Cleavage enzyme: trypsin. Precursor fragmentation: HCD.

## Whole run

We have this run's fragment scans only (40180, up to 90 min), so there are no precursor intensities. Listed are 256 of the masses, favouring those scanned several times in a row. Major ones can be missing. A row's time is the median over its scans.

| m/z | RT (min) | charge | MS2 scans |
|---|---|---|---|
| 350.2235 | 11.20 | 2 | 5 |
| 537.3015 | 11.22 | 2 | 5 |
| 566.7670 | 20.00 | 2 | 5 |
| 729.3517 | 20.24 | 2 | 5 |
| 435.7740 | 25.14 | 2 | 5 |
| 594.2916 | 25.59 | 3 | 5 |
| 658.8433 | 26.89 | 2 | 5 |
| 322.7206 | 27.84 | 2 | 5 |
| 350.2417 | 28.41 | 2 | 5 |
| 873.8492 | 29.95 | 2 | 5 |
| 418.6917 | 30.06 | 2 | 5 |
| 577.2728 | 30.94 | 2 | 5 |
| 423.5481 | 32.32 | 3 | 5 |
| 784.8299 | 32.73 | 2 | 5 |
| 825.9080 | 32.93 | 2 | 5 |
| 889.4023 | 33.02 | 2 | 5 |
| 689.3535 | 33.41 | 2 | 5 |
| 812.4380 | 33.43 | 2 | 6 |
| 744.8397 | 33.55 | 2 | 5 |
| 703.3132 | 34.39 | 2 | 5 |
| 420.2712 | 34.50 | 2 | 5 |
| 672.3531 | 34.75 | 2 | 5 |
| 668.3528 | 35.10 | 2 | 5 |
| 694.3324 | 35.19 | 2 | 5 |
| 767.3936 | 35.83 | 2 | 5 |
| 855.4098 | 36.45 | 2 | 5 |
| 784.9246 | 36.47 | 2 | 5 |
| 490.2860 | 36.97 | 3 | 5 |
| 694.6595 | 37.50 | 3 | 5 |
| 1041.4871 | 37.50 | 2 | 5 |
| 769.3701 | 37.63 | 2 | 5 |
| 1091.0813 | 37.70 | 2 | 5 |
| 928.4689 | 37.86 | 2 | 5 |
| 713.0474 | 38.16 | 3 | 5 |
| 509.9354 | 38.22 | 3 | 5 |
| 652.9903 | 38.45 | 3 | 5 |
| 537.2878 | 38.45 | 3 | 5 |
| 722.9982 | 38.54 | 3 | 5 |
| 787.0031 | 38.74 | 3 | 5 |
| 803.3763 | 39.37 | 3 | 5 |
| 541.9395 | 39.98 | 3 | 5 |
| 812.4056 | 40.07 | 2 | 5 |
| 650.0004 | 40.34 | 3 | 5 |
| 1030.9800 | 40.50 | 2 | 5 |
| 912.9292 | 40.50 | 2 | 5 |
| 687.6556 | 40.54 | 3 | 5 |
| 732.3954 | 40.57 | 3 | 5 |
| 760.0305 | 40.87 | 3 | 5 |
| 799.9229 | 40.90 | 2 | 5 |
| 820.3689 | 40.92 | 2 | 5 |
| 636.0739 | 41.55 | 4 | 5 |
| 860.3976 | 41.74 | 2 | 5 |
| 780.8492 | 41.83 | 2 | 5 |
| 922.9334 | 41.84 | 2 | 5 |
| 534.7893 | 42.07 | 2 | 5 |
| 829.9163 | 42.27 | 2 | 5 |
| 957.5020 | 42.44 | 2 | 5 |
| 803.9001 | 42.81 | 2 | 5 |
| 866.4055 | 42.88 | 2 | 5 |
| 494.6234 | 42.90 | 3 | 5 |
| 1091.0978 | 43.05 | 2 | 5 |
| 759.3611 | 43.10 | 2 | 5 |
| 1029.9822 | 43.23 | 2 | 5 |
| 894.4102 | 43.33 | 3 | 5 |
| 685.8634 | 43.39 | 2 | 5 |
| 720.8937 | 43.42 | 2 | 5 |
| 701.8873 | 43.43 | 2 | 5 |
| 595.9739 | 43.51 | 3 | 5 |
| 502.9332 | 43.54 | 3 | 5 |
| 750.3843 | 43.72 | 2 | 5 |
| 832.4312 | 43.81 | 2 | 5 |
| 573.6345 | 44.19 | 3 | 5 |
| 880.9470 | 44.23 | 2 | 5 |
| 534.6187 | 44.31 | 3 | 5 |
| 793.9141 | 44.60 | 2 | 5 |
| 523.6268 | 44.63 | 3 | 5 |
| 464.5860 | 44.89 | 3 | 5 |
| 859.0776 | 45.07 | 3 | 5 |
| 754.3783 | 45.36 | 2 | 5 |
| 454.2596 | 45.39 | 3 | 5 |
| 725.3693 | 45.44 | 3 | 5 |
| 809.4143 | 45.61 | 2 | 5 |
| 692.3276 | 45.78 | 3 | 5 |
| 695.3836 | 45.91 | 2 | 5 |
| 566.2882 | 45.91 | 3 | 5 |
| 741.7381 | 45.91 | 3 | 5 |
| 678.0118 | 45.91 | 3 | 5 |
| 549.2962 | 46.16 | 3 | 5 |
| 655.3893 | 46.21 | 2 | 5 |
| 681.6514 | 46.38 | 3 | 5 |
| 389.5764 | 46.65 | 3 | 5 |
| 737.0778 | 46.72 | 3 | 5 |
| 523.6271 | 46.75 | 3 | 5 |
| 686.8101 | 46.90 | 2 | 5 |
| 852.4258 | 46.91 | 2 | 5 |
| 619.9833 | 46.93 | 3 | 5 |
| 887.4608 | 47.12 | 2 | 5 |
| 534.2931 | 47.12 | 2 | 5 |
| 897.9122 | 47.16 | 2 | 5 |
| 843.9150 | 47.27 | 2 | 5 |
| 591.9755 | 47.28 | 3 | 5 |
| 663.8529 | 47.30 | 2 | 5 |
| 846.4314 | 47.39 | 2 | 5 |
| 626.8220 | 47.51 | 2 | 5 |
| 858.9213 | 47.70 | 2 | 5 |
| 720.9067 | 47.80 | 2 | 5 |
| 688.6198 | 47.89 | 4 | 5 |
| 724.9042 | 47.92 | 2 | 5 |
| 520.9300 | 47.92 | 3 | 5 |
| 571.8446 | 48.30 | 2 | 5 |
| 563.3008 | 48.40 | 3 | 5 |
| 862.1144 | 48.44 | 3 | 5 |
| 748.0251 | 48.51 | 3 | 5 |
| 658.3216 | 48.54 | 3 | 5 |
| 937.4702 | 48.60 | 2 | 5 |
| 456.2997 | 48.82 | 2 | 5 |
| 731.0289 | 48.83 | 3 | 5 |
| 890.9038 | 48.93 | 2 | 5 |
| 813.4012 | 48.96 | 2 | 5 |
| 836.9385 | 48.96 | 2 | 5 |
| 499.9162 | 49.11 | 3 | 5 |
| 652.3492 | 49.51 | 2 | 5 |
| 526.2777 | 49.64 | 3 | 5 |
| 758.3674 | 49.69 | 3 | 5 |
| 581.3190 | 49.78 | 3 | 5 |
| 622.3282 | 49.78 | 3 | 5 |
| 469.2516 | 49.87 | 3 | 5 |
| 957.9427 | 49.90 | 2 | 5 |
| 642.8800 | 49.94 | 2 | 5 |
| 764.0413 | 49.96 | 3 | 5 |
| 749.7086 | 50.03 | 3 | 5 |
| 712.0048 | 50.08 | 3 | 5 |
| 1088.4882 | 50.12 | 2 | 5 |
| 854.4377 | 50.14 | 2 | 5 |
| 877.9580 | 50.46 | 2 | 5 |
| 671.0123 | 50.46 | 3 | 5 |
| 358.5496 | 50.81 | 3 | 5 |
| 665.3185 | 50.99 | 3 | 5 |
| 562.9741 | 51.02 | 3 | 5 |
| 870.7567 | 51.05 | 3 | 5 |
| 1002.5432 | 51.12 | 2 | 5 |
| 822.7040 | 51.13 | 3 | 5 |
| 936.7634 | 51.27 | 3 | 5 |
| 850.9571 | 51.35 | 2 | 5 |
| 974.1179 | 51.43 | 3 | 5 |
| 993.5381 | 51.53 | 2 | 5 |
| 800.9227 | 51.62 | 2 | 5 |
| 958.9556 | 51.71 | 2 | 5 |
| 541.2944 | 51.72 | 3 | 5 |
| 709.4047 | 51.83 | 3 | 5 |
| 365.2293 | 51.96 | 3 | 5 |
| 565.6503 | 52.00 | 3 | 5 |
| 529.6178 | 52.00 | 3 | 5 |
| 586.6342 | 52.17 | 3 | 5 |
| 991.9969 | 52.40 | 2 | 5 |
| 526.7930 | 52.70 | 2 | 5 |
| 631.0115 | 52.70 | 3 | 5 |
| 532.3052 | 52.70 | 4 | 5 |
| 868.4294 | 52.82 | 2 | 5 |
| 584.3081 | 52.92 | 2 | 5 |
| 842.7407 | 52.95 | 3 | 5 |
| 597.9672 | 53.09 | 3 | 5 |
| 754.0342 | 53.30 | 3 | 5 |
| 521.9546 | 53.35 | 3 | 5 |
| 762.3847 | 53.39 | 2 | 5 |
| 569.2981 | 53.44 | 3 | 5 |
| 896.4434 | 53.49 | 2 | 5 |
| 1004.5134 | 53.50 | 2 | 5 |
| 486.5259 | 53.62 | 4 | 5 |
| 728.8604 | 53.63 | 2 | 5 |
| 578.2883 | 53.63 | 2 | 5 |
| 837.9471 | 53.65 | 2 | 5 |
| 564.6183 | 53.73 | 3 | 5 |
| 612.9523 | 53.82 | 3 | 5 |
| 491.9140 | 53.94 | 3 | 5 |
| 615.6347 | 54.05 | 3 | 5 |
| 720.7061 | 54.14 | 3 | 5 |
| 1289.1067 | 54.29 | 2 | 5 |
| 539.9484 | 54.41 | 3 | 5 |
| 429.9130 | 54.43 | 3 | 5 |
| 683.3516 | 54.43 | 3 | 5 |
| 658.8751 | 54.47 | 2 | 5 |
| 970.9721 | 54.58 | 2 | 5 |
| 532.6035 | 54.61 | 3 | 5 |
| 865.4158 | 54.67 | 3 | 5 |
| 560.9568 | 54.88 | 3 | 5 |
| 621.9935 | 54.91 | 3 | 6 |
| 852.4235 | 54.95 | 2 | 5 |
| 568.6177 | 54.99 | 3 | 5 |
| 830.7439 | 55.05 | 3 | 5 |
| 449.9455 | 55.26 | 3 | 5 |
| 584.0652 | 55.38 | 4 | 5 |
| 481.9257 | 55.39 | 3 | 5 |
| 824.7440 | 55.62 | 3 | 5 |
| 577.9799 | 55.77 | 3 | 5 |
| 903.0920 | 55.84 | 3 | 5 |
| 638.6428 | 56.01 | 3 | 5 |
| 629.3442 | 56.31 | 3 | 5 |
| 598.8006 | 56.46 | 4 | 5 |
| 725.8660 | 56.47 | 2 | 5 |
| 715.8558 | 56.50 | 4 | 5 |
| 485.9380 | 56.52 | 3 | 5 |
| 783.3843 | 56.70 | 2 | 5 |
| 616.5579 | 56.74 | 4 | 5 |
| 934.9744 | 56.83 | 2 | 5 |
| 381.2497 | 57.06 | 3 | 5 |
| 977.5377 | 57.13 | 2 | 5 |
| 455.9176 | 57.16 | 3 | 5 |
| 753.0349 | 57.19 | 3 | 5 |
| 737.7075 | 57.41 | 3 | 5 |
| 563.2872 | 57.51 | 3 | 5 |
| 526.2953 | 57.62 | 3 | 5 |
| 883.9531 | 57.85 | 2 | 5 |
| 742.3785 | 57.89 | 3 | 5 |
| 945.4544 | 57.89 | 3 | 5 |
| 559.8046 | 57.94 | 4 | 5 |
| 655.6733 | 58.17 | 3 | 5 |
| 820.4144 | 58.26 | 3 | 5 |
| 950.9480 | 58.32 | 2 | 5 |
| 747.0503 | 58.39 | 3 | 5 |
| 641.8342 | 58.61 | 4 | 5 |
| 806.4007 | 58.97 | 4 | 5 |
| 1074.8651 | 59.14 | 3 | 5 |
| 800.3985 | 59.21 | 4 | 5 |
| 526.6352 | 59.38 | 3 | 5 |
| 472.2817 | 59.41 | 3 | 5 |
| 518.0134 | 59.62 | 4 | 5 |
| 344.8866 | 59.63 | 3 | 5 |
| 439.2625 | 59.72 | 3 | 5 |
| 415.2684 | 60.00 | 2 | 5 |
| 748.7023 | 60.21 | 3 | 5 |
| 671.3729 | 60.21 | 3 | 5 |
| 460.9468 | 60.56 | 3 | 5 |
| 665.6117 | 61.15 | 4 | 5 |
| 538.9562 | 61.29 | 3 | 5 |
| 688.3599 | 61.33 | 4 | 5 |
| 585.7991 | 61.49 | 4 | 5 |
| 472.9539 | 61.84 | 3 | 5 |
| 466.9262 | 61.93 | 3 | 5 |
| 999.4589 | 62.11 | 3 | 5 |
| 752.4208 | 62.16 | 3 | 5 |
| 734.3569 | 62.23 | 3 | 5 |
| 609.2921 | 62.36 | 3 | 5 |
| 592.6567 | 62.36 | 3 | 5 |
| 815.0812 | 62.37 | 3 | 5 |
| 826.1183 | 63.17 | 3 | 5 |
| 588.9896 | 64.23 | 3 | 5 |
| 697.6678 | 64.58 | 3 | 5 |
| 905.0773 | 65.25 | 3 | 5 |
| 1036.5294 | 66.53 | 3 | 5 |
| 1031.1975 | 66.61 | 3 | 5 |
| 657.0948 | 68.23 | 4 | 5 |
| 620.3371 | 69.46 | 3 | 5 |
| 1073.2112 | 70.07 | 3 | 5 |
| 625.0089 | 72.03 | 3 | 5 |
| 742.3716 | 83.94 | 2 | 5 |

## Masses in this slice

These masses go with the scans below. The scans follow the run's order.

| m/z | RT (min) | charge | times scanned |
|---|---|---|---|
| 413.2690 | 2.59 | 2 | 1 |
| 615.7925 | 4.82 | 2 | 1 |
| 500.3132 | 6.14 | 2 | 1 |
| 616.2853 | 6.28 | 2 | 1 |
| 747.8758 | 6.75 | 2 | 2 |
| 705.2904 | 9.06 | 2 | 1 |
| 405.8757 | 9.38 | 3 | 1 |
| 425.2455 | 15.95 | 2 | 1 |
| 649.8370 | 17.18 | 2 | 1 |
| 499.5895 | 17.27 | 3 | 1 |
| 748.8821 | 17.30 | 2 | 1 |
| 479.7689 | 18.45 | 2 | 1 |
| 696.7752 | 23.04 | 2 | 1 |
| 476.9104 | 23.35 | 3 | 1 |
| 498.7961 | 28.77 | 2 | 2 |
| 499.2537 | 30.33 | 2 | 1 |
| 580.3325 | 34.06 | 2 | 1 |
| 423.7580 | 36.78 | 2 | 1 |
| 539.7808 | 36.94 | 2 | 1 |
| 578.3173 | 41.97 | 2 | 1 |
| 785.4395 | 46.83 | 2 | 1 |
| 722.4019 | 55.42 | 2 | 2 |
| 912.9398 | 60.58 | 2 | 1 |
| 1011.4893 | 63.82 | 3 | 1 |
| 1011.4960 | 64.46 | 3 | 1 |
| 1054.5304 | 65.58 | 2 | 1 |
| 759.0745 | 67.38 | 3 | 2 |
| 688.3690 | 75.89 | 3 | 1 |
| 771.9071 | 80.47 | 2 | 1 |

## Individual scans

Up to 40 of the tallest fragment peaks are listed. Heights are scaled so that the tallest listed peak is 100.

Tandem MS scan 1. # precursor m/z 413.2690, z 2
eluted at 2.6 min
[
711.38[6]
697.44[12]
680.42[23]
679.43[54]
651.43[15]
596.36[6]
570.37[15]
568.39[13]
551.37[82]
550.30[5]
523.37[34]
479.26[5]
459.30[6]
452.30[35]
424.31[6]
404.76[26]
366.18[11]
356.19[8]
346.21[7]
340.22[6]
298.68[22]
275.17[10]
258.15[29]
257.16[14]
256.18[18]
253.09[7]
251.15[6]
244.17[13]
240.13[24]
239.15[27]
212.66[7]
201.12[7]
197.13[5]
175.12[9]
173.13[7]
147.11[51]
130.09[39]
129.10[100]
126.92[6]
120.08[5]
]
Fragment assignments:
129.10  y1-H2O
551.37  b5
679.43  b6
147.11  y1
130.09  y1-NH3
452.30  b4
523.37  a5
258.15  y2-NH3
239.15  b2-NH3
404.76  prec-NH3^2+
256.18  b2
651.43  a6
570.37  y5
257.16  y2-H2O
275.17  y2
340.22  b6^2+
424.31  a4
197.13  PV internal
Sequence: VRPVVQK
Conf.: 0.95

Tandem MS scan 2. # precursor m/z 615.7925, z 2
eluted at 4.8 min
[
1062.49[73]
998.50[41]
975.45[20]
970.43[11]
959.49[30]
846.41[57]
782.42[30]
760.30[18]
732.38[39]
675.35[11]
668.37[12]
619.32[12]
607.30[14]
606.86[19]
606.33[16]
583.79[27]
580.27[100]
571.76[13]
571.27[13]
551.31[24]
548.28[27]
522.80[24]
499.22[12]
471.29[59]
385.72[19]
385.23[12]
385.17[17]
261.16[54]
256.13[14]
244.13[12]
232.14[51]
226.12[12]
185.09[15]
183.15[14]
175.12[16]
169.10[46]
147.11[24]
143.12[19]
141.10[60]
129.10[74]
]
Fragment assignments:
580.27  y11^2+
129.10  y1-H2O
1062.49  y10
141.10  a2
471.29  y4
846.41  y8
261.16  y2
169.10  b2
782.42  y8-CH4SO
548.28  y11-CH4SO^2+
583.79  prec-CH4SO^2+
147.11  y1
975.45  y9
760.30  b8
385.17  b4
185.09  PS internal
256.13  b3
571.76  y11-NH3^2+
571.27  y11-H2O^2+
668.37  y7-CH4SO
244.13  y2-NH3
499.22  b5
970.43  b10
675.35  y6
Sequence: APSENGGM(+15.99)PINK
Conf.: 0.99

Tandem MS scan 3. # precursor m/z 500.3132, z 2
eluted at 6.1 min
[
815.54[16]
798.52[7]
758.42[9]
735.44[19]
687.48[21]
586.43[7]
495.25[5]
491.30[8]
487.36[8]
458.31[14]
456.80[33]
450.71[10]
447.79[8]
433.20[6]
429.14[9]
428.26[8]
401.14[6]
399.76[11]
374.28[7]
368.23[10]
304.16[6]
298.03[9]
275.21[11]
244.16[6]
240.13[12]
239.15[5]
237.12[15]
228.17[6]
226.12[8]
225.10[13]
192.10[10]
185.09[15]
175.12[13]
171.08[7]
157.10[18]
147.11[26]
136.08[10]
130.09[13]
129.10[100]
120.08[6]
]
Fragment assignments:
129.10  y1-H2O
456.80  y8^2+
147.11  y1
687.48  y6
157.10  a2
185.09  b2
130.09  y1-NH3
275.21  y2
399.76  y7-NH3^2+
226.12  PQ internal
447.79  y8-H2O^2+
487.36  y4
491.30  prec-H2O^2+
374.28  y3
586.43  y5
228.17  VK internal
495.25  b5-H2O
Sequence: SPQTVIVKK
Conf.: 0.99

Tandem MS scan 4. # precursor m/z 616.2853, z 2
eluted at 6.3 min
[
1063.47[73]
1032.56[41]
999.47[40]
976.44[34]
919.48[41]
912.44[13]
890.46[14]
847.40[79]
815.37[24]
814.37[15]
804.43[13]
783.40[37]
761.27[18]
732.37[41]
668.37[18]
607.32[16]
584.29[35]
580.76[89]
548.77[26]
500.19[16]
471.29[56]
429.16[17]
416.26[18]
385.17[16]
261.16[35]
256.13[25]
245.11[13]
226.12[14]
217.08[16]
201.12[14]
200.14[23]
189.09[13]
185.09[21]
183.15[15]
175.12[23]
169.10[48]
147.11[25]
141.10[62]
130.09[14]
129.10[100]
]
Compared with scan 2, this peptide measures about 0.99 Da heavier. The peaks in common include scan 2's b2, b3, b4, y1, y2 and y4. Moved by the same mass: that scan's b5 to 500.19, b8 to 761.27, y8 to 847.40, y9 to 976.44, y10 to 1063.47.
Fragment assignments:
129.10  y1-H2O
580.76  y11^2+
847.40  y8
1063.47  y10
141.10  a2
471.29  y4
169.10  b2
732.37  y7
999.47  y10-CH4SO
783.40  y8-CH4SO
261.16  y2
584.29  prec-CH4SO^2+
976.44  y9
548.77  y11-CH4SO^2+
147.11  y1
256.13  b3
185.09  PS internal
668.37  y7-CH4SO
761.27  b8
429.16  PSEN(+0.98) internal
500.19  b5
385.17  b4
217.08  SE internal
130.09  y1-NH3
189.09  SE-CO internal
912.44  y9-CH4SO
Sequence: APSEN(+0.98)GGM(+15.99)PINK
Conf.: 0.99

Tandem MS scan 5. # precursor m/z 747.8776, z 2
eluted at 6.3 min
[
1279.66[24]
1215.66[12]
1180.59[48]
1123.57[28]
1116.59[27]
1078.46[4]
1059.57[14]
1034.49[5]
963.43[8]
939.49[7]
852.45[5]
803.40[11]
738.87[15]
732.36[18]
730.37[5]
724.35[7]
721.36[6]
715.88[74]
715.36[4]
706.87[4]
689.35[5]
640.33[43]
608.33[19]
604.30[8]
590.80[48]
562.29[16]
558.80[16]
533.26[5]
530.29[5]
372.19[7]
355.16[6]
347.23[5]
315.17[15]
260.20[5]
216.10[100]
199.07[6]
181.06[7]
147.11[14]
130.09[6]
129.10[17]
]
Fragment assignments:
216.10  b2
715.88  prec-CH4SO^2+
590.80  y11^2+
1180.59  y11
640.33  y12^2+
1123.57  y10
1116.59  y11-CH4SO
1279.66  y12
608.33  y12-CH4SO^2+
129.10  y1-H2O
562.29  y10^2+
558.80  y11-CH4SO^2+
315.17  b3
738.87  prec-H2O^2+
1059.57  y10-CH4SO
147.11  y1
1215.66  y12-CH4SO
372.19  b4
724.35  y6
939.49  y8
130.09  y1-NH3
199.07  b2-NH3
355.16  b4-NH3
852.45  y7
530.29  y10-CH4SO^2+
347.23  y3
260.20  y2
Sequence: SQVGPSSKEM(+15.99)TSLK
Conf.: 0.99

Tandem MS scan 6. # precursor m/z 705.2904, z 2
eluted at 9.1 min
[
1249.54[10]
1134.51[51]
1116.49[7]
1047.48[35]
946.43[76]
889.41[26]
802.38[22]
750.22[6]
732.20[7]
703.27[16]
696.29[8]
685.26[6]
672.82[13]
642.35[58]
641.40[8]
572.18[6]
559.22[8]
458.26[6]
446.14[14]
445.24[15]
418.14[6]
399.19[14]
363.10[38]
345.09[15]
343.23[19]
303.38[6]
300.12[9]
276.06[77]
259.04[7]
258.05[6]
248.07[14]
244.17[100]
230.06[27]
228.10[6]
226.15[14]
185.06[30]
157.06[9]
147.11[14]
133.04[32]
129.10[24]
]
Fragment assignments:
244.17  y2
276.06  b2
946.43  y9
642.35  y6
1134.51  y11
363.10  b3
1047.48  y10
133.04  a1
889.41  y8
129.10  y1-H2O
802.38  y7
343.23  y3
345.09  b3-H2O
147.11  y1
446.14  b4-H2O
248.07  a2
226.15  y2-H2O
399.19  PSDV internal
1249.54  y12
300.12  PSD internal
696.29  prec-H2O^2+
1116.49  y11-H2O
458.26  y4
258.05  b2-H2O
750.22  b7-H2O
Sequence: C(+57.02)DSTGSC(+57.02)PSDVPK
Conf.: 0.99

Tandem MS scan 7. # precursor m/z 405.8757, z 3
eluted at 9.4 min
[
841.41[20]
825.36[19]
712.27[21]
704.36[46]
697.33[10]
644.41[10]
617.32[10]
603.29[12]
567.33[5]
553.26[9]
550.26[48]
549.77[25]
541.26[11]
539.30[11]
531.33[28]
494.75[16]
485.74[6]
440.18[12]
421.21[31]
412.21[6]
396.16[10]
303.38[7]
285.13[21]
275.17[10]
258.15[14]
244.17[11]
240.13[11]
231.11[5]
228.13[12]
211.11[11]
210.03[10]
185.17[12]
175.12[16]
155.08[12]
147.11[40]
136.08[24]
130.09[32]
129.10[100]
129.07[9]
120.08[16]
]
Fragment assignments:
129.10  y1-H2O
550.26  y9-NH3^2+
704.36  y6
147.11  y1
130.09  y1-NH3
421.21  y7^2+
549.77  y9-H2O^2+
285.13  FH internal
841.41  y7
120.08  F immonium
258.15  y2-NH3
228.13  b2
211.11  b2-NH3
275.17  y2
617.32  y5
412.21  y7-H2O^2+
485.74  y8-H2O^2+
Sequence: VQFHSDNLQK
Conf.: 0.99

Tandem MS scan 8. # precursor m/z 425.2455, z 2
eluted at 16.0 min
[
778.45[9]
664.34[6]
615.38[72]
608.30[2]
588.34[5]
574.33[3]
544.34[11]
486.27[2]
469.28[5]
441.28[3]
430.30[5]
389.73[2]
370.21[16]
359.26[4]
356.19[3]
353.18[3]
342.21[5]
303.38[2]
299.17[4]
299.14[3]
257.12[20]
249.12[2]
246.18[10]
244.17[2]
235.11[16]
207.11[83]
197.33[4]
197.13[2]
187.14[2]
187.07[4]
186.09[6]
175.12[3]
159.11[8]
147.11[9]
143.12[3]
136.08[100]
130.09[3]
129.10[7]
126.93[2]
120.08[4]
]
Fragment assignments:
136.08  Y immonium
207.11  a2
615.38  y6
257.12  ANA internal
235.11  b2
370.21  ANAL internal
544.34  y5
246.18  y2
778.45  y7
147.11  y1
129.10  y1-H2O
186.09  AN internal
430.30  y4
299.17  NAL internal
359.26  y3
130.09  y1-NH3
389.73  y7^2+
Sequence: AYANALVK
Conf.: 0.99

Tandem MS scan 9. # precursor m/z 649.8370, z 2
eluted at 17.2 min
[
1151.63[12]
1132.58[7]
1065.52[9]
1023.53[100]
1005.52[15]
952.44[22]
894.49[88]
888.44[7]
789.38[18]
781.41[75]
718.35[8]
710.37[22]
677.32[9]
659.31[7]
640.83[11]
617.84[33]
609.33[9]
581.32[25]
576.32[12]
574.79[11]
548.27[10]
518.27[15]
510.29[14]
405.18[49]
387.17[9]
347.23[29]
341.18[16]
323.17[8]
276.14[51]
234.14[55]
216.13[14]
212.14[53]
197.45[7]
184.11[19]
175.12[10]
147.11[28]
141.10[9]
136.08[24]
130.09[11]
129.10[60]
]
Fragment assignments:
1023.53  y9
894.49  y8
781.41  y7
129.10  y1-H2O
234.14  y2
212.14  b2-CH4SO
276.14  b2
405.18  b3
617.84  prec-CH4SO^2+
347.23  y3
147.11  y1
581.32  y5
136.08  Y immonium
952.44  b8
710.37  y6
789.38  b7
341.18  b3-CH4SO
1005.52  y9-H2O
518.27  b4
510.29  y4
216.13  y2-H2O
576.32  y10^2+
1151.63  y10
640.83  prec-H2O^2+
130.09  y1-NH3
387.17  b3-H2O
1065.52  b9
718.35  b6
888.44  b8-CH4SO
Sequence: M(+15.99)KEIAEAYLSK
Conf.: 0.99

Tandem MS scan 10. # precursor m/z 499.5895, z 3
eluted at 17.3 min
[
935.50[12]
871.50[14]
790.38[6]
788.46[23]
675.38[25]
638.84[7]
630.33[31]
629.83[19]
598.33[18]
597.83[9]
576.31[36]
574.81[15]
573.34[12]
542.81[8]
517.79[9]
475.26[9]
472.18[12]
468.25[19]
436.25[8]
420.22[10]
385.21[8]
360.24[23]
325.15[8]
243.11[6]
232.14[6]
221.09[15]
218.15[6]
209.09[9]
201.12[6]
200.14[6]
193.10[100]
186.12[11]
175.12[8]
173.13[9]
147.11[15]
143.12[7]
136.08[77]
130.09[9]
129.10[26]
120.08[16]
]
Fragment assignments:
193.10  a2
136.08  Y immonium
576.31  y5
630.33  y11-NH3^2+
675.38  y6
360.24  y3
788.46  y7
629.83  y11-H2O^2+
468.25  y8^2+
574.81  y10^2+
221.09  b2
871.50  y8-CH4SO
935.50  y8
186.12  KG internal
517.79  y9^2+
475.26  y4
173.13  VT-CO internal
175.12  y1
436.25  y8-CH4SO^2+
542.81  y10-CH4SO^2+
638.84  y11^2+
201.12  VT internal
243.11  QN internal
232.14  y2
Sequence: GYQNVM(+15.99)LVTDKGR
Conf.: 0.99

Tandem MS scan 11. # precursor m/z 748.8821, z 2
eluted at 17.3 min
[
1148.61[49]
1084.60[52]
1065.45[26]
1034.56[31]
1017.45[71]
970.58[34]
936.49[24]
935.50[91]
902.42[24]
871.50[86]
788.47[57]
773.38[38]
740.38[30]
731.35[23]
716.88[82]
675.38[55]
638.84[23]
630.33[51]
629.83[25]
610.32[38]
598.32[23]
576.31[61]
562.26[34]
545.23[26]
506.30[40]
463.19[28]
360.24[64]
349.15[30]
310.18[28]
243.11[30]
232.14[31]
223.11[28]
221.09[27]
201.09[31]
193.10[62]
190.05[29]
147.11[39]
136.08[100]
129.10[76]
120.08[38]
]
The same neutral mass as scan 10, at another charge and at about the same time. The peaks in common include scan 10's b2, y2, y3, y5, y6, y7, y8 and y11^2+.
Fragment assignments:
136.08  Y immonium
935.50  y8
871.50  y8-CH4SO
716.88  prec-CH4SO^2+
360.24  y3
193.10  a2
576.31  y5
788.47  y7
675.38  y6
630.33  y11-NH3^2+
1148.61  y10
562.26  b5
232.14  y2
1034.56  y9
349.15  b3
243.11  QN internal
463.19  b4
221.09  b2
545.23  b5-NH3
629.83  y11-H2O^2+
638.84  y11^2+
Sequence: GYQNVM(+15.99)LVTDKGR
Conf.: 0.99

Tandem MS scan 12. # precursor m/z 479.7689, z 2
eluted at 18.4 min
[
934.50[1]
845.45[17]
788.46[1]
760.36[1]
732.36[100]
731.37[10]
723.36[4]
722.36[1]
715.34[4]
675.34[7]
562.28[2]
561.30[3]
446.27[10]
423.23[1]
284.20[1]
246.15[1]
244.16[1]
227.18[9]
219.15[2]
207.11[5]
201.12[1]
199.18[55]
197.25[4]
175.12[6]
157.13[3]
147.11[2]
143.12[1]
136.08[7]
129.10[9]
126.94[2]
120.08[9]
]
Fragment assignments:
732.36  y7
199.18  a2
845.45  y8
446.27  y4
227.18  b2
675.34  y6
175.12  y1
715.34  y7-NH3
561.30  y5
423.23  y8^2+
284.20  b3
201.12  SL internal
246.15  y2
Sequence: IIGNDSLAR
Conf.: 0.99

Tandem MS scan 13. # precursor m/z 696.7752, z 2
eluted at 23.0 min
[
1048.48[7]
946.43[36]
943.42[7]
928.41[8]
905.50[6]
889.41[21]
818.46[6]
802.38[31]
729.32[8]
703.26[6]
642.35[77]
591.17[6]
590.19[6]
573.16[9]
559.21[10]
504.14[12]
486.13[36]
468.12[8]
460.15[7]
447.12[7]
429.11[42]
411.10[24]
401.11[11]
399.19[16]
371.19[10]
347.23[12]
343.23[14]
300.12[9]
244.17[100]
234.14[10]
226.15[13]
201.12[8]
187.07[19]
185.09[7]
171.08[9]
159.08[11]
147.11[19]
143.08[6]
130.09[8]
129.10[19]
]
Relative to scan 6, this peptide measures about 17.03 Da lighter. Recurring here: scan 6's y1, y2, y3, y6, y7, y8 and y9.
Fragment assignments:
244.17  y2
642.35  y6
429.11  b4-H2O
486.13  b5-H2O
946.43  y9
802.38  y7
889.41  y8
129.10  y1-H2O
147.11  y1
399.19  PSDV internal
343.23  y3
226.15  y2-H2O
504.14  b5
159.08  TG internal
300.12  PSD internal
573.16  b6-H2O
928.41  y9-H2O
130.09  y1-NH3
460.15  C(+57.02)PSD internal
447.12  b4
185.09  PS internal
591.17  b6
Sequence: C(+39.99)DSTGSC(+57.02)PSDVPK
Conf.: 0.70

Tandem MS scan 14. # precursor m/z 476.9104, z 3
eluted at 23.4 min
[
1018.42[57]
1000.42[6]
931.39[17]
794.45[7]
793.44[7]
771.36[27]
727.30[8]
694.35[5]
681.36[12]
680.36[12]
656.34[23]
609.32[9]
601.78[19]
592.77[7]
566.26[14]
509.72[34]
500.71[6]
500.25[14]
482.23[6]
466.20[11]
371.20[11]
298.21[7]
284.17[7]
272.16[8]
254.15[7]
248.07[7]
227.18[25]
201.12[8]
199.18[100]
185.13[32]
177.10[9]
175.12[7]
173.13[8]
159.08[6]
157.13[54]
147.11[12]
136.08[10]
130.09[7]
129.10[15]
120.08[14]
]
Fragment assignments:
199.18  a2
1018.42  y9
157.13  IA-CO internal
509.72  y9^2+
185.13  IA internal
771.36  y7
227.18  b2
656.34  y6
601.78  y11^2+
931.39  y8
129.10  y1-H2O
500.25  y4
566.26  y10^2+
147.11  y1
371.20  y3
466.20  y8^2+
177.10  y3-H2O^2+
201.12  LS internal
173.13  LS-CO internal
272.16  ALS internal
254.15  ALS-H2O internal
248.07  SC(+57.02) internal
592.77  y11-H2O^2+
130.09  y1-NH3
284.17  y2
298.21  b3
1000.42  y9-H2O
482.23  y4-H2O
500.71  y9-H2O^2+
Sequence: LIALSC(+57.02)DGVESHK
Conf.: 0.99

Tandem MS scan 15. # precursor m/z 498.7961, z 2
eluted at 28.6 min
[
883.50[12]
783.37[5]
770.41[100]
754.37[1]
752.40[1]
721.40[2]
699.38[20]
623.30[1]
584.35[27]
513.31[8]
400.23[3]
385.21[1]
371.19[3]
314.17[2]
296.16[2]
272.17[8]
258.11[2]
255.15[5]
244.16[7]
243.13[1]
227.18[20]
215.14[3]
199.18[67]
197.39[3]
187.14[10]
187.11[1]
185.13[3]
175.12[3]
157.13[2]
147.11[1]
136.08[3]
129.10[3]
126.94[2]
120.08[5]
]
Fragment assignments:
770.41  y7
199.18  a2
584.35  y5
699.38  y6
227.18  b2
883.50  y8
272.17  y2
513.31  y4
255.15  y2-NH3
400.23  y3
371.19  IADA internal
185.13  IA internal
175.12  y1
258.11  ADA internal
157.13  IA-CO internal
Sequence: IIADALQPR
Conf.: 0.99

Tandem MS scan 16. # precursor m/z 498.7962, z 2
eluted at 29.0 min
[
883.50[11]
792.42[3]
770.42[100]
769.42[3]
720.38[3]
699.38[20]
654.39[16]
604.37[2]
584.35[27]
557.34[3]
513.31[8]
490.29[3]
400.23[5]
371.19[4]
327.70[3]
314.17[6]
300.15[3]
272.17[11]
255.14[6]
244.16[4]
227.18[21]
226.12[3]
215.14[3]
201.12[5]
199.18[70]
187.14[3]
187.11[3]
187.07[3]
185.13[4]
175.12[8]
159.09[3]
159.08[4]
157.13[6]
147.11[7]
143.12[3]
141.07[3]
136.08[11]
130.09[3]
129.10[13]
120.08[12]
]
The same precursor as scan 15 and at about the same time. Recurring here: scan 15's y1, y2, y3, y4, y5, y6, y7 and y8.
Fragment assignments:
770.42  y7
199.18  a2
584.35  y5
227.18  b2
699.38  y6
272.17  y2
883.50  y8
513.31  y4
175.12  y1
157.13  IA-CO internal
255.14  y2-NH3
400.23  y3
159.08  AD-CO internal
185.13  IA internal
371.19  IADA internal
187.07  AD internal
226.12  QP internal
490.29  prec-NH3^2+
300.15  IAD internal
Sequence: IIADALQPR
Conf.: 0.99

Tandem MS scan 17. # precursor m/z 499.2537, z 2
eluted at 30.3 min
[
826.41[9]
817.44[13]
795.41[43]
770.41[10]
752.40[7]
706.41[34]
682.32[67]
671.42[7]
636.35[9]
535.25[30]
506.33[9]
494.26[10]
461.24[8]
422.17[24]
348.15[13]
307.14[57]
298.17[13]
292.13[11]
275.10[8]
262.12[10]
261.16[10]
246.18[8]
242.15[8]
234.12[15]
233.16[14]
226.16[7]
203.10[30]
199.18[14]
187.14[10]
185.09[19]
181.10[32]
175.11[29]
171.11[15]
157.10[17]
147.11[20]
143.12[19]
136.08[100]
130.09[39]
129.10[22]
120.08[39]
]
Fragment assignments:
682.32  y5
307.14  y2
795.41  y6
120.08  F immonium
130.09  y1-NH3
203.10  b2
535.25  y4
175.11  a2
422.17  y3
129.10  y1-H2O
147.11  y1
185.09  b2-H2O
233.16  IF-CO internal
298.17  b3-H2O
261.16  IF internal
Sequence: TTIFLDC(+57.02)K
Conf.: 0.99

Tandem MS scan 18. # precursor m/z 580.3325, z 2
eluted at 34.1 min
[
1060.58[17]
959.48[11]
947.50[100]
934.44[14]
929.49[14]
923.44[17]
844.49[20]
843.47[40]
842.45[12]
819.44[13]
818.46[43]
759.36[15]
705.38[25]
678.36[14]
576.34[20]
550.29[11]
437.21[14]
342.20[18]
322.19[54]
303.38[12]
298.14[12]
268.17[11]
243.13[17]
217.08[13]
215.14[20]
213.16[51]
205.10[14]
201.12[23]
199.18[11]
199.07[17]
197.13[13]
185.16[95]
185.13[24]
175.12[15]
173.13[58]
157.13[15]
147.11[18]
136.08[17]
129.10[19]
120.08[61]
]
Fragment assignments:
947.50  y8
185.16  a2
213.16  b2
818.46  y7
705.38  y6
576.34  y5
129.10  y1-H2O
342.20  b3
147.11  y1
1060.58  y9
929.49  y8-H2O
Sequence: VLELESQLTK
Conf.: 0.99

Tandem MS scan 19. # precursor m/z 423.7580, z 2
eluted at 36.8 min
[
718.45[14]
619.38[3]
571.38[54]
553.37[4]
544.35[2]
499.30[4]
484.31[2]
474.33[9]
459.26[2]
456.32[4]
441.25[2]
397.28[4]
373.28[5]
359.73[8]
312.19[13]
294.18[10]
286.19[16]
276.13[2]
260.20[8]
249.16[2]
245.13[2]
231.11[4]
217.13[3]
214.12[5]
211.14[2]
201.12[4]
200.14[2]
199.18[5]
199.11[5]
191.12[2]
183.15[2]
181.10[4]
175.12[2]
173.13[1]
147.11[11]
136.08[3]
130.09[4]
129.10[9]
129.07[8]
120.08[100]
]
Fragment assignments:
120.08  F immonium
571.38  y5
286.19  y5^2+
718.45  y6
312.19  PTI internal
147.11  y1
294.18  PTI-H2O internal
474.33  y4
129.10  y1-H2O
129.07  b2
260.20  y2
359.73  y6^2+
199.11  PT internal
373.28  y3
130.09  y1-NH3
181.10  PT-H2O internal
553.37  y5-H2O
456.32  y4-H2O
217.13  FP-CO internal
276.13  b3
245.13  FP internal
459.26  FPTI internal
Sequence: GAFPTILK
Conf.: 0.99

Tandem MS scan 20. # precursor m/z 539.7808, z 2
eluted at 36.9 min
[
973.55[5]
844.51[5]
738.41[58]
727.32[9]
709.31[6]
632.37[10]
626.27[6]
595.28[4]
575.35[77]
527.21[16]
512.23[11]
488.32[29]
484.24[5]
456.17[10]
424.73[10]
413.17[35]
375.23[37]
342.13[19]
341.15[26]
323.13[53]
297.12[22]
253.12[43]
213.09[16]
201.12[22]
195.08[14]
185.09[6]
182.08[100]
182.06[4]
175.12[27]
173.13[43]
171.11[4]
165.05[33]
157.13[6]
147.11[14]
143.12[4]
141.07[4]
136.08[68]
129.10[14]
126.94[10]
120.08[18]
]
Fragment assignments:
575.35  y5
136.08  Y immonium
738.41  y6
323.13  b3-H2O
173.13  SL-CO internal
375.23  y3
488.32  y4
175.12  y1
341.15  b3
201.12  SL internal
213.09  b2
195.08  b2-H2O
424.73  y7-H2O^2+
185.09  a2
Sequence: (-17.03)-QTQYSLTVR
Conf.: 0.99

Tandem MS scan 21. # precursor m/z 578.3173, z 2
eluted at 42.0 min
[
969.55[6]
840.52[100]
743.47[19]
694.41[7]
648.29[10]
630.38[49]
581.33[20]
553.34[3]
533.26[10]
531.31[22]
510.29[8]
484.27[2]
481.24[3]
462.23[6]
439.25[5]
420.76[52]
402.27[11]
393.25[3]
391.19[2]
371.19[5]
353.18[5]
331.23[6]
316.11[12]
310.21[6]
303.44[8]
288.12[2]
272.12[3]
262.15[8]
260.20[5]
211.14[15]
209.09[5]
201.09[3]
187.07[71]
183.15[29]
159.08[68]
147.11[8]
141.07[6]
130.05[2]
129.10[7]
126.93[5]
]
Fragment assignments:
840.52  y8
187.07  b2
159.08  a2
420.76  y8^2+
630.38  y6
183.15  PI-CO internal
531.31  y5
581.33  PIVEAA internal
743.47  y7
211.14  PI internal
316.11  b3
402.27  y4
510.29  PIVEA internal
147.11  y1
129.10  y1-H2O
310.21  PIV internal
969.55  y9
331.23  y3
439.25  EPIV internal
371.19  VEAA internal
260.20  y2
272.12  EAA internal
201.09  AE internal
288.12  a3
Sequence: DAEPIVEAALK
Conf.: 0.99

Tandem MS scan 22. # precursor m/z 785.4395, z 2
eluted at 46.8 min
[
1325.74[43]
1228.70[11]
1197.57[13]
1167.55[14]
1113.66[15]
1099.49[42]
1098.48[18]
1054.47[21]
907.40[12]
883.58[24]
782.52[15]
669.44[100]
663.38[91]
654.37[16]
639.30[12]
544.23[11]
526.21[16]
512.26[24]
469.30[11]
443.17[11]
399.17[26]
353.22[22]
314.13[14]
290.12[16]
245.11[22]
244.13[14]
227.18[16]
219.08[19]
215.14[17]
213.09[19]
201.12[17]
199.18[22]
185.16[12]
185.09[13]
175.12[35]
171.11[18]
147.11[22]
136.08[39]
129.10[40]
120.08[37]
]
Fragment assignments: no ion series assigned
Sequence: unknown

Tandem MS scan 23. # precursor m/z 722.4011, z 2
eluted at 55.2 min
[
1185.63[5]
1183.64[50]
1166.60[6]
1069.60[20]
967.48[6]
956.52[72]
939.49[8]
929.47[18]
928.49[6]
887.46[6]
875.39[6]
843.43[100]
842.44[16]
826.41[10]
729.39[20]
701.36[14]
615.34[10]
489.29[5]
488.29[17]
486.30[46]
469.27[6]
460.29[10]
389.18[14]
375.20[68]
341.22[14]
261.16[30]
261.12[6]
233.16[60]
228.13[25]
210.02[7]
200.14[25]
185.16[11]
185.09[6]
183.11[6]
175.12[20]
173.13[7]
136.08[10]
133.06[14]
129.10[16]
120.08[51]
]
Fragment assignments:
843.43  y7
956.52  y8
375.20  b3
233.16  a2
120.08  F immonium
1183.64  y10
486.30  y4
261.16  b2
228.13  IN internal
200.14  IN-CO internal
1069.60  y9
729.39  y6
175.12  y1
341.22  INL internal
826.41  y7-NH3
615.34  y5
939.49  y8-NH3
469.27  y4-NH3
Sequence: FINLINNEPTIR
Conf.: 0.99

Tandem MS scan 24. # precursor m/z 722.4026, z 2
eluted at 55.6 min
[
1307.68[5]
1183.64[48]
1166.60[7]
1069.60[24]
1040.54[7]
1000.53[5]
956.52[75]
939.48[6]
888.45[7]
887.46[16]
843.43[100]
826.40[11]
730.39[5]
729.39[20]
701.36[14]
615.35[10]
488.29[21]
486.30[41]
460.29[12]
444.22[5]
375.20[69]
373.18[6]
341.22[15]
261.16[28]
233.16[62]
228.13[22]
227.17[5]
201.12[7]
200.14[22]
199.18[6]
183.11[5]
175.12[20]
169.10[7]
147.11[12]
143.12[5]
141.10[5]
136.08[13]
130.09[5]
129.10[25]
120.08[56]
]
The same precursor as scan 23 and at about the same time. Recurring here: that scan's y1, y4, y5, y6, y7, y8, y9 and y10.
Fragment assignments:
843.43  y7
956.52  y8
375.20  b3
233.16  a2
120.08  F immonium
1183.64  y10
486.30  y4
261.16  b2
1069.60  y9
200.14  IN-CO internal
228.13  IN internal
488.29  b4
175.12  y1
729.39  y6
341.22  INL internal
460.29  a4
826.40  y7-NH3
615.35  y5
199.18  LI-CO internal
227.17  LI internal
Sequence: FINLINNEPTIR
Conf.: 0.99

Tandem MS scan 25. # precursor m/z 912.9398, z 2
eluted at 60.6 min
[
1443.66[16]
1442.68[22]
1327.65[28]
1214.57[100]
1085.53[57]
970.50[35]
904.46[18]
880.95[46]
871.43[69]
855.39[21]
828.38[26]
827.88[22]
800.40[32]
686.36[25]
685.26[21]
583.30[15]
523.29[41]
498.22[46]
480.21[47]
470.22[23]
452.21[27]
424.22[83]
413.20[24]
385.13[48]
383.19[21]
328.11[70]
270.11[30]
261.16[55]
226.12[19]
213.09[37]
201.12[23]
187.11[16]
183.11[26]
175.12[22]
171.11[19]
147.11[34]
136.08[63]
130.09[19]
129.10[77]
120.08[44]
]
Fragment assignments:
1214.57  y10
424.22  y3
129.10  y1-H2O
328.11  PDD internal
871.43  y7
136.08  Y immonium
1085.53  y9
261.16  y2
385.13  GPDD internal
480.21  b5-H2O
498.22  b5
523.29  y4
213.09  PD internal
970.50  y8
147.11  y1
800.40  y6
270.11  GPD internal
1327.65  y11
828.38  y14^2+ isotope
470.22  a5
1442.68  y12
827.88  y14^2+
685.26  PDDIED internal
383.19  b4
130.09  y1-NH3
171.11  b2
Sequence: LGPDDIEDVANYVYNK
Conf.: 0.99

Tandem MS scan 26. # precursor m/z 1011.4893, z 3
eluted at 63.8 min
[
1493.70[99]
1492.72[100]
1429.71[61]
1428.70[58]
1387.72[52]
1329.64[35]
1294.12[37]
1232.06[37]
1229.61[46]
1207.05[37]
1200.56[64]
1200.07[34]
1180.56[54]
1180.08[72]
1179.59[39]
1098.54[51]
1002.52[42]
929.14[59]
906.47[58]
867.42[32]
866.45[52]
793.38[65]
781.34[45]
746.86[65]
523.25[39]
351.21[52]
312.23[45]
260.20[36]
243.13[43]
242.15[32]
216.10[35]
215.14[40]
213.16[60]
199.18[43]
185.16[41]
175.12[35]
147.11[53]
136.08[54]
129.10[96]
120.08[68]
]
Fragment assignments:
1492.72  y14
129.10  y1-H2O
1180.08  y21^2+
120.08  F immonium
746.86  y14^2+
793.38  y8
213.16  VL internal
1428.70  y26-NH3^2+
906.47  y9
136.08  Y immonium
147.11  y1
351.21  y3
1098.54  y20^2+
1229.61  y22^2+
185.16  VL-CO internal
523.25  y5
1294.12  y23^2+
216.10  NT internal
1329.64  y24^2+
Sequence: ASNTAEVYFDN(+0.98)VKVPM(+15.99)ENVLGNVGDGFK isolated at M+1
Conf.: 0.85
Next best: ASNTAEVYFDNVKVPM(+15.99)EN(+0.98)VLGNVGDGFK isolated at M+1 (0.05)

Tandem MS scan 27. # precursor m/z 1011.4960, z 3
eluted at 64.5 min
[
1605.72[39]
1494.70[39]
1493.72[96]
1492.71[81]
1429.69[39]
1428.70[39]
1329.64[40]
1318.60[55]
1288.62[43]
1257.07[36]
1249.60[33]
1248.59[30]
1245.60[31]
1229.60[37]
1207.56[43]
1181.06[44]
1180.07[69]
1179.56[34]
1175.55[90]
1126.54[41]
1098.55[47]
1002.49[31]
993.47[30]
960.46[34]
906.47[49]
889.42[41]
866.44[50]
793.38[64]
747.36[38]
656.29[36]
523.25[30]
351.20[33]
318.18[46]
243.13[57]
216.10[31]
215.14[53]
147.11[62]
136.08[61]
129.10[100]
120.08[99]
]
Fragment assignments:
129.10  y1-H2O
120.08  F immonium
1493.72  y14
1180.07  y21^2+
793.38  y8
147.11  y1
136.08  Y immonium
906.47  y9
1098.55  y20^2+
889.42  y9-NH3
1329.64  y24^2+
1429.69  y14-CH4SO
1428.70  y26-NH3^2+
747.36  y14^2+
1229.60  y22^2+
656.29  b7-NH3
351.20  y3
1249.60  y12
216.10  NT internal
523.25  y5
Sequence: ASNTAEVYFDNVKVPM(+15.99)EN(+0.98)VLGNVGDGFK isolated at M+1
Conf.: 0.40
Next best: ASNTAEVYFDN(+0.98)VKVPM(+15.99)ENVLGNVGDGFK isolated at M+1 (0.40); ASNTAEVYFDNVKVPM(+15.99)ENVLGNVGDGFK isolated at M+2 (0.05)
The 1 Da shift has two readings: isotope or deamidation.

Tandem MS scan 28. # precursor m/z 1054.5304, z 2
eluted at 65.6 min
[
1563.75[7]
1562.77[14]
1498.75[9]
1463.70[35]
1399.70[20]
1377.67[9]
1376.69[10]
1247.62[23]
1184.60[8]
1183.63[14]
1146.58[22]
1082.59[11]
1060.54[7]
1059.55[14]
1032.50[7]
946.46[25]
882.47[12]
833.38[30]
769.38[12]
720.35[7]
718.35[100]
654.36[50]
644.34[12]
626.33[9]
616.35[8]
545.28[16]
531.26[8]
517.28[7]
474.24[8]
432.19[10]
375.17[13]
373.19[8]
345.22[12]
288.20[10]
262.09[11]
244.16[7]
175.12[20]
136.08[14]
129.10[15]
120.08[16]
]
Fragment assignments:
718.35  y6
654.36  y6-CH4SO
1463.70  y13
833.38  y7
946.46  y8
1247.62  y11
1146.58  y10
1399.70  y13-CH4SO
175.12  y1
545.28  b5
1183.63  y11-CH4SO
1562.77  y14
1059.55  y9
375.17  ITC(+57.02) internal
345.22  y3
769.38  y7-CH4SO
644.34  b6
882.47  y8-CH4SO
1082.59  y10-CH4SO
262.09  TC(+57.02) internal
432.19  b4
288.20  y2
626.33  b6-H2O
474.24  TC(+57.02)LV internal
373.19  C(+57.02)LV internal
616.35  a6
517.28  a5
244.16  a3
Sequence: GITC(+57.02)LVSETSLLDPM(+15.99)EGIR isolated at M+1
Conf.: 0.95

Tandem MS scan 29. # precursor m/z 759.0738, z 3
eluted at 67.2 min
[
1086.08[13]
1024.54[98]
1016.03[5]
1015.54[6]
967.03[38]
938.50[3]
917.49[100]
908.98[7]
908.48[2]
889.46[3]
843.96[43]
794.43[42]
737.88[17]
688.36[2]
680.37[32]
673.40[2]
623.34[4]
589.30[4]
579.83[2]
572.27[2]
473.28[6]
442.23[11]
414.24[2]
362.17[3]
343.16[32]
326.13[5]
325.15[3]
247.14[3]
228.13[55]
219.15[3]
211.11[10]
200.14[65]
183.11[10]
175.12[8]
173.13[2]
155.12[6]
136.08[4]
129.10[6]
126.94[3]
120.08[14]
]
Fragment assignments:
917.49  y16^2+
1024.54  y18^2+
200.14  a2
228.13  b2
843.96  y15^2+
794.43  y14^2+
967.03  y17^2+
680.37  y12^2+
343.16  b3
737.88  y13^2+
120.08  F immonium
442.23  b4
211.11  b2-NH3
175.12  y1
908.98  y16-NH3^2+
473.28  y4
1015.54  y18-H2O^2+
326.13  b3-NH3
1016.03  y18-NH3^2+
589.30  b5
219.15  VF-CO internal
247.14  VF internal
362.17  DVF internal
325.15  b3-H2O
889.46  y8
688.36  b6
673.40  y6
414.24  a4
579.83  y10^2+
572.27  b5-NH3
Sequence: NLDVFVLDNSLRESTVGQLR
Conf.: 0.99

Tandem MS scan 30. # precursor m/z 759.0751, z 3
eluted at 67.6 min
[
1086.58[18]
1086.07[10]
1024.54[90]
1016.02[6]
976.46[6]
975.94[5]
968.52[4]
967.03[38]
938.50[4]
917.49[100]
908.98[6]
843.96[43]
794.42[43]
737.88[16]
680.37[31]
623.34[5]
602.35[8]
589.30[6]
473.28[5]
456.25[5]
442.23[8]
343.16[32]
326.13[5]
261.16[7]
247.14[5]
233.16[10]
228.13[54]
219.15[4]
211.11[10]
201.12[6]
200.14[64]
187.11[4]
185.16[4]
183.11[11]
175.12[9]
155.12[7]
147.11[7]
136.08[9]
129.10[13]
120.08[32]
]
Same precursor as scan 29 and at about the same time. Shared peaks include that scan's y4, y12^2+, y13^2+, y14^2+, y15^2+, y16^2+, y17^2+ and y18^2+.
Fragment assignments:
917.49  y16^2+
1024.54  y18^2+
200.14  a2
228.13  b2
794.42  y14^2+
843.96  y15^2+
967.03  y17^2+
120.08  F immonium
343.16  b3
680.37  y12^2+
737.88  y13^2+
183.11  SL-H2O internal
211.11  b2-NH3
175.12  y1
442.23  b4
1016.02  y18-NH3^2+
908.98  y16-NH3^2+
201.12  SL internal
589.30  b5
473.28  y4
326.13  b3-NH3
623.34  y11^2+
247.14  VF internal
456.25  y4-NH3
219.15  VF-CO internal
Sequence: NLDVFVLDNSLRESTVGQLR
Conf.: 0.99

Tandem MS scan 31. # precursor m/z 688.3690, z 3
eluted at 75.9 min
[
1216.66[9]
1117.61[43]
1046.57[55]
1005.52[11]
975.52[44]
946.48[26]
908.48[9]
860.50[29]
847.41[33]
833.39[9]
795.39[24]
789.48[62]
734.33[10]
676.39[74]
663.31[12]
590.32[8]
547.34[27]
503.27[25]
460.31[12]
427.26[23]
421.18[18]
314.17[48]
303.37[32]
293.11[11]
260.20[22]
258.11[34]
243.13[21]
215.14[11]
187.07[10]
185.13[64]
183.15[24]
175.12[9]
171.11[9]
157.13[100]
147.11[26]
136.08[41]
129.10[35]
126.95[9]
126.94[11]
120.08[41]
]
Fragment assignments:
157.13  a2
676.39  y6
185.13  b2
789.48  y7
1046.57  y10
314.17  b3
975.52  y9
1117.61  y11
136.08  Y immonium
129.10  y1-H2O
258.11  EQ internal
847.41  b7
860.50  y8
547.34  y5
147.11  y1
946.48  b8
427.26  b4
260.20  y2
243.13  IE internal
460.31  y4
293.11  YE internal
215.14  IE-CO internal
187.07  AD internal
1216.66  y12
171.11  VA internal
590.32  b5
Sequence: AIEIYEQVAADAIESSLLK
Conf.: 0.99

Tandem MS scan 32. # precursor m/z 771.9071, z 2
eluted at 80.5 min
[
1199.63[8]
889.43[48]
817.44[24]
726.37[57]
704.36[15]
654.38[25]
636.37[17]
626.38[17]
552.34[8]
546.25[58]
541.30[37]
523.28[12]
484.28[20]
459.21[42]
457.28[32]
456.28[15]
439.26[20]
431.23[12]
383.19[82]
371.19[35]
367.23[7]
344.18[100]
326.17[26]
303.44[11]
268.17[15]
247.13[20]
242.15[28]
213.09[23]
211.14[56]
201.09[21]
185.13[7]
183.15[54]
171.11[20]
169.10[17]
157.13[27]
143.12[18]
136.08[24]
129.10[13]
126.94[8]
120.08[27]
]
Fragment assignments:
344.18  y3
383.19  PAVD internal
726.37  y7
211.14  PL internal
183.15  PL-CO internal
889.43  y8
459.21  y4
541.30  b6
371.19  b4
242.15  b3
157.13  IA-CO internal
326.17  y3-H2O
654.38  b7
136.08  Y immonium
817.44  b8
213.09  DP internal
201.09  AE internal
171.11  b2
247.13  y2
484.28  b5
143.12  a2
169.10  PA internal
626.38  a7
636.37  b7-H2O
268.17  PAV internal
456.28  a5
523.28  b6-H2O
1199.63  b12
185.13  IA internal
Sequence: GIAELGIYPAVDPLD
Conf.: 0.99

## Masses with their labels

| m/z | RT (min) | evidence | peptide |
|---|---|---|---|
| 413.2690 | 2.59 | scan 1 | VRPVVQK |
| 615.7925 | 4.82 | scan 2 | APSENGGM(+15.99)PINK |
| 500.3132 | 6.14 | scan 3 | SPQTVIVKK |
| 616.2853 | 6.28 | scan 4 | APSEN(+0.98)GGM(+15.99)PINK |
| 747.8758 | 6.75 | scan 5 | SQVGPSSKEM(+15.99)TSLK |
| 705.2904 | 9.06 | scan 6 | C(+57.02)DSTGSC(+57.02)PSDVPK |
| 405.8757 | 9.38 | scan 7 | VQFHSDNLQK |
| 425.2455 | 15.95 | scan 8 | AYANALVK |
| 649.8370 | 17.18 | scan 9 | M(+15.99)KEIAEAYLSK |
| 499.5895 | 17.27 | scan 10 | GYQNVM(+15.99)LVTDKGR |
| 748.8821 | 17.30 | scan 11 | GYQNVM(+15.99)LVTDKGR |
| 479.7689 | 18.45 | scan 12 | IIGNDSLAR |
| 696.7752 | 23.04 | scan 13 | C(+39.99)DSTGSC(+57.02)PSDVPK (uncertain) |
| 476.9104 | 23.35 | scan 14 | LIALSC(+57.02)DGVESHK |
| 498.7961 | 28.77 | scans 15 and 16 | IIADALQPR |
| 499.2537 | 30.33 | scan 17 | TTIFLDC(+57.02)K |
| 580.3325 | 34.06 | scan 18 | VLELESQLTK |
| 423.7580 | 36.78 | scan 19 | GAFPTILK |
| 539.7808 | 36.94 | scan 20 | (-17.03)-QTQYSLTVR |
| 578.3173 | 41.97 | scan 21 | DAEPIVEAALK |
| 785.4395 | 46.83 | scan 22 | unassigned |
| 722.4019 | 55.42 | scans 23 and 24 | FINLINNEPTIR |
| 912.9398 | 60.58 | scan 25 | LGPDDIEDVANYVYNK |
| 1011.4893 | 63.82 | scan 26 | ASNTAEVYFDN(+0.98)VKVPM(+15.99)ENVLGNVGDGFK isolated at M+1 |
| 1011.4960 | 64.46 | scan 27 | ASNTAEVYFDNVKVPM(+15.99)EN(+0.98)VLGNVGDGFK isolated at M+1 (uncertain) |
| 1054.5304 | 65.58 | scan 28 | GITC(+57.02)LVSETSLLDPM(+15.99)EGIR isolated at M+1 |
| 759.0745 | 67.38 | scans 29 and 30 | NLDVFVLDNSLRESTVGQLR |
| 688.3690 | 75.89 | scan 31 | AIEIYEQVAADAIESSLLK |
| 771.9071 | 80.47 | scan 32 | GIAELGIYPAVDPLD |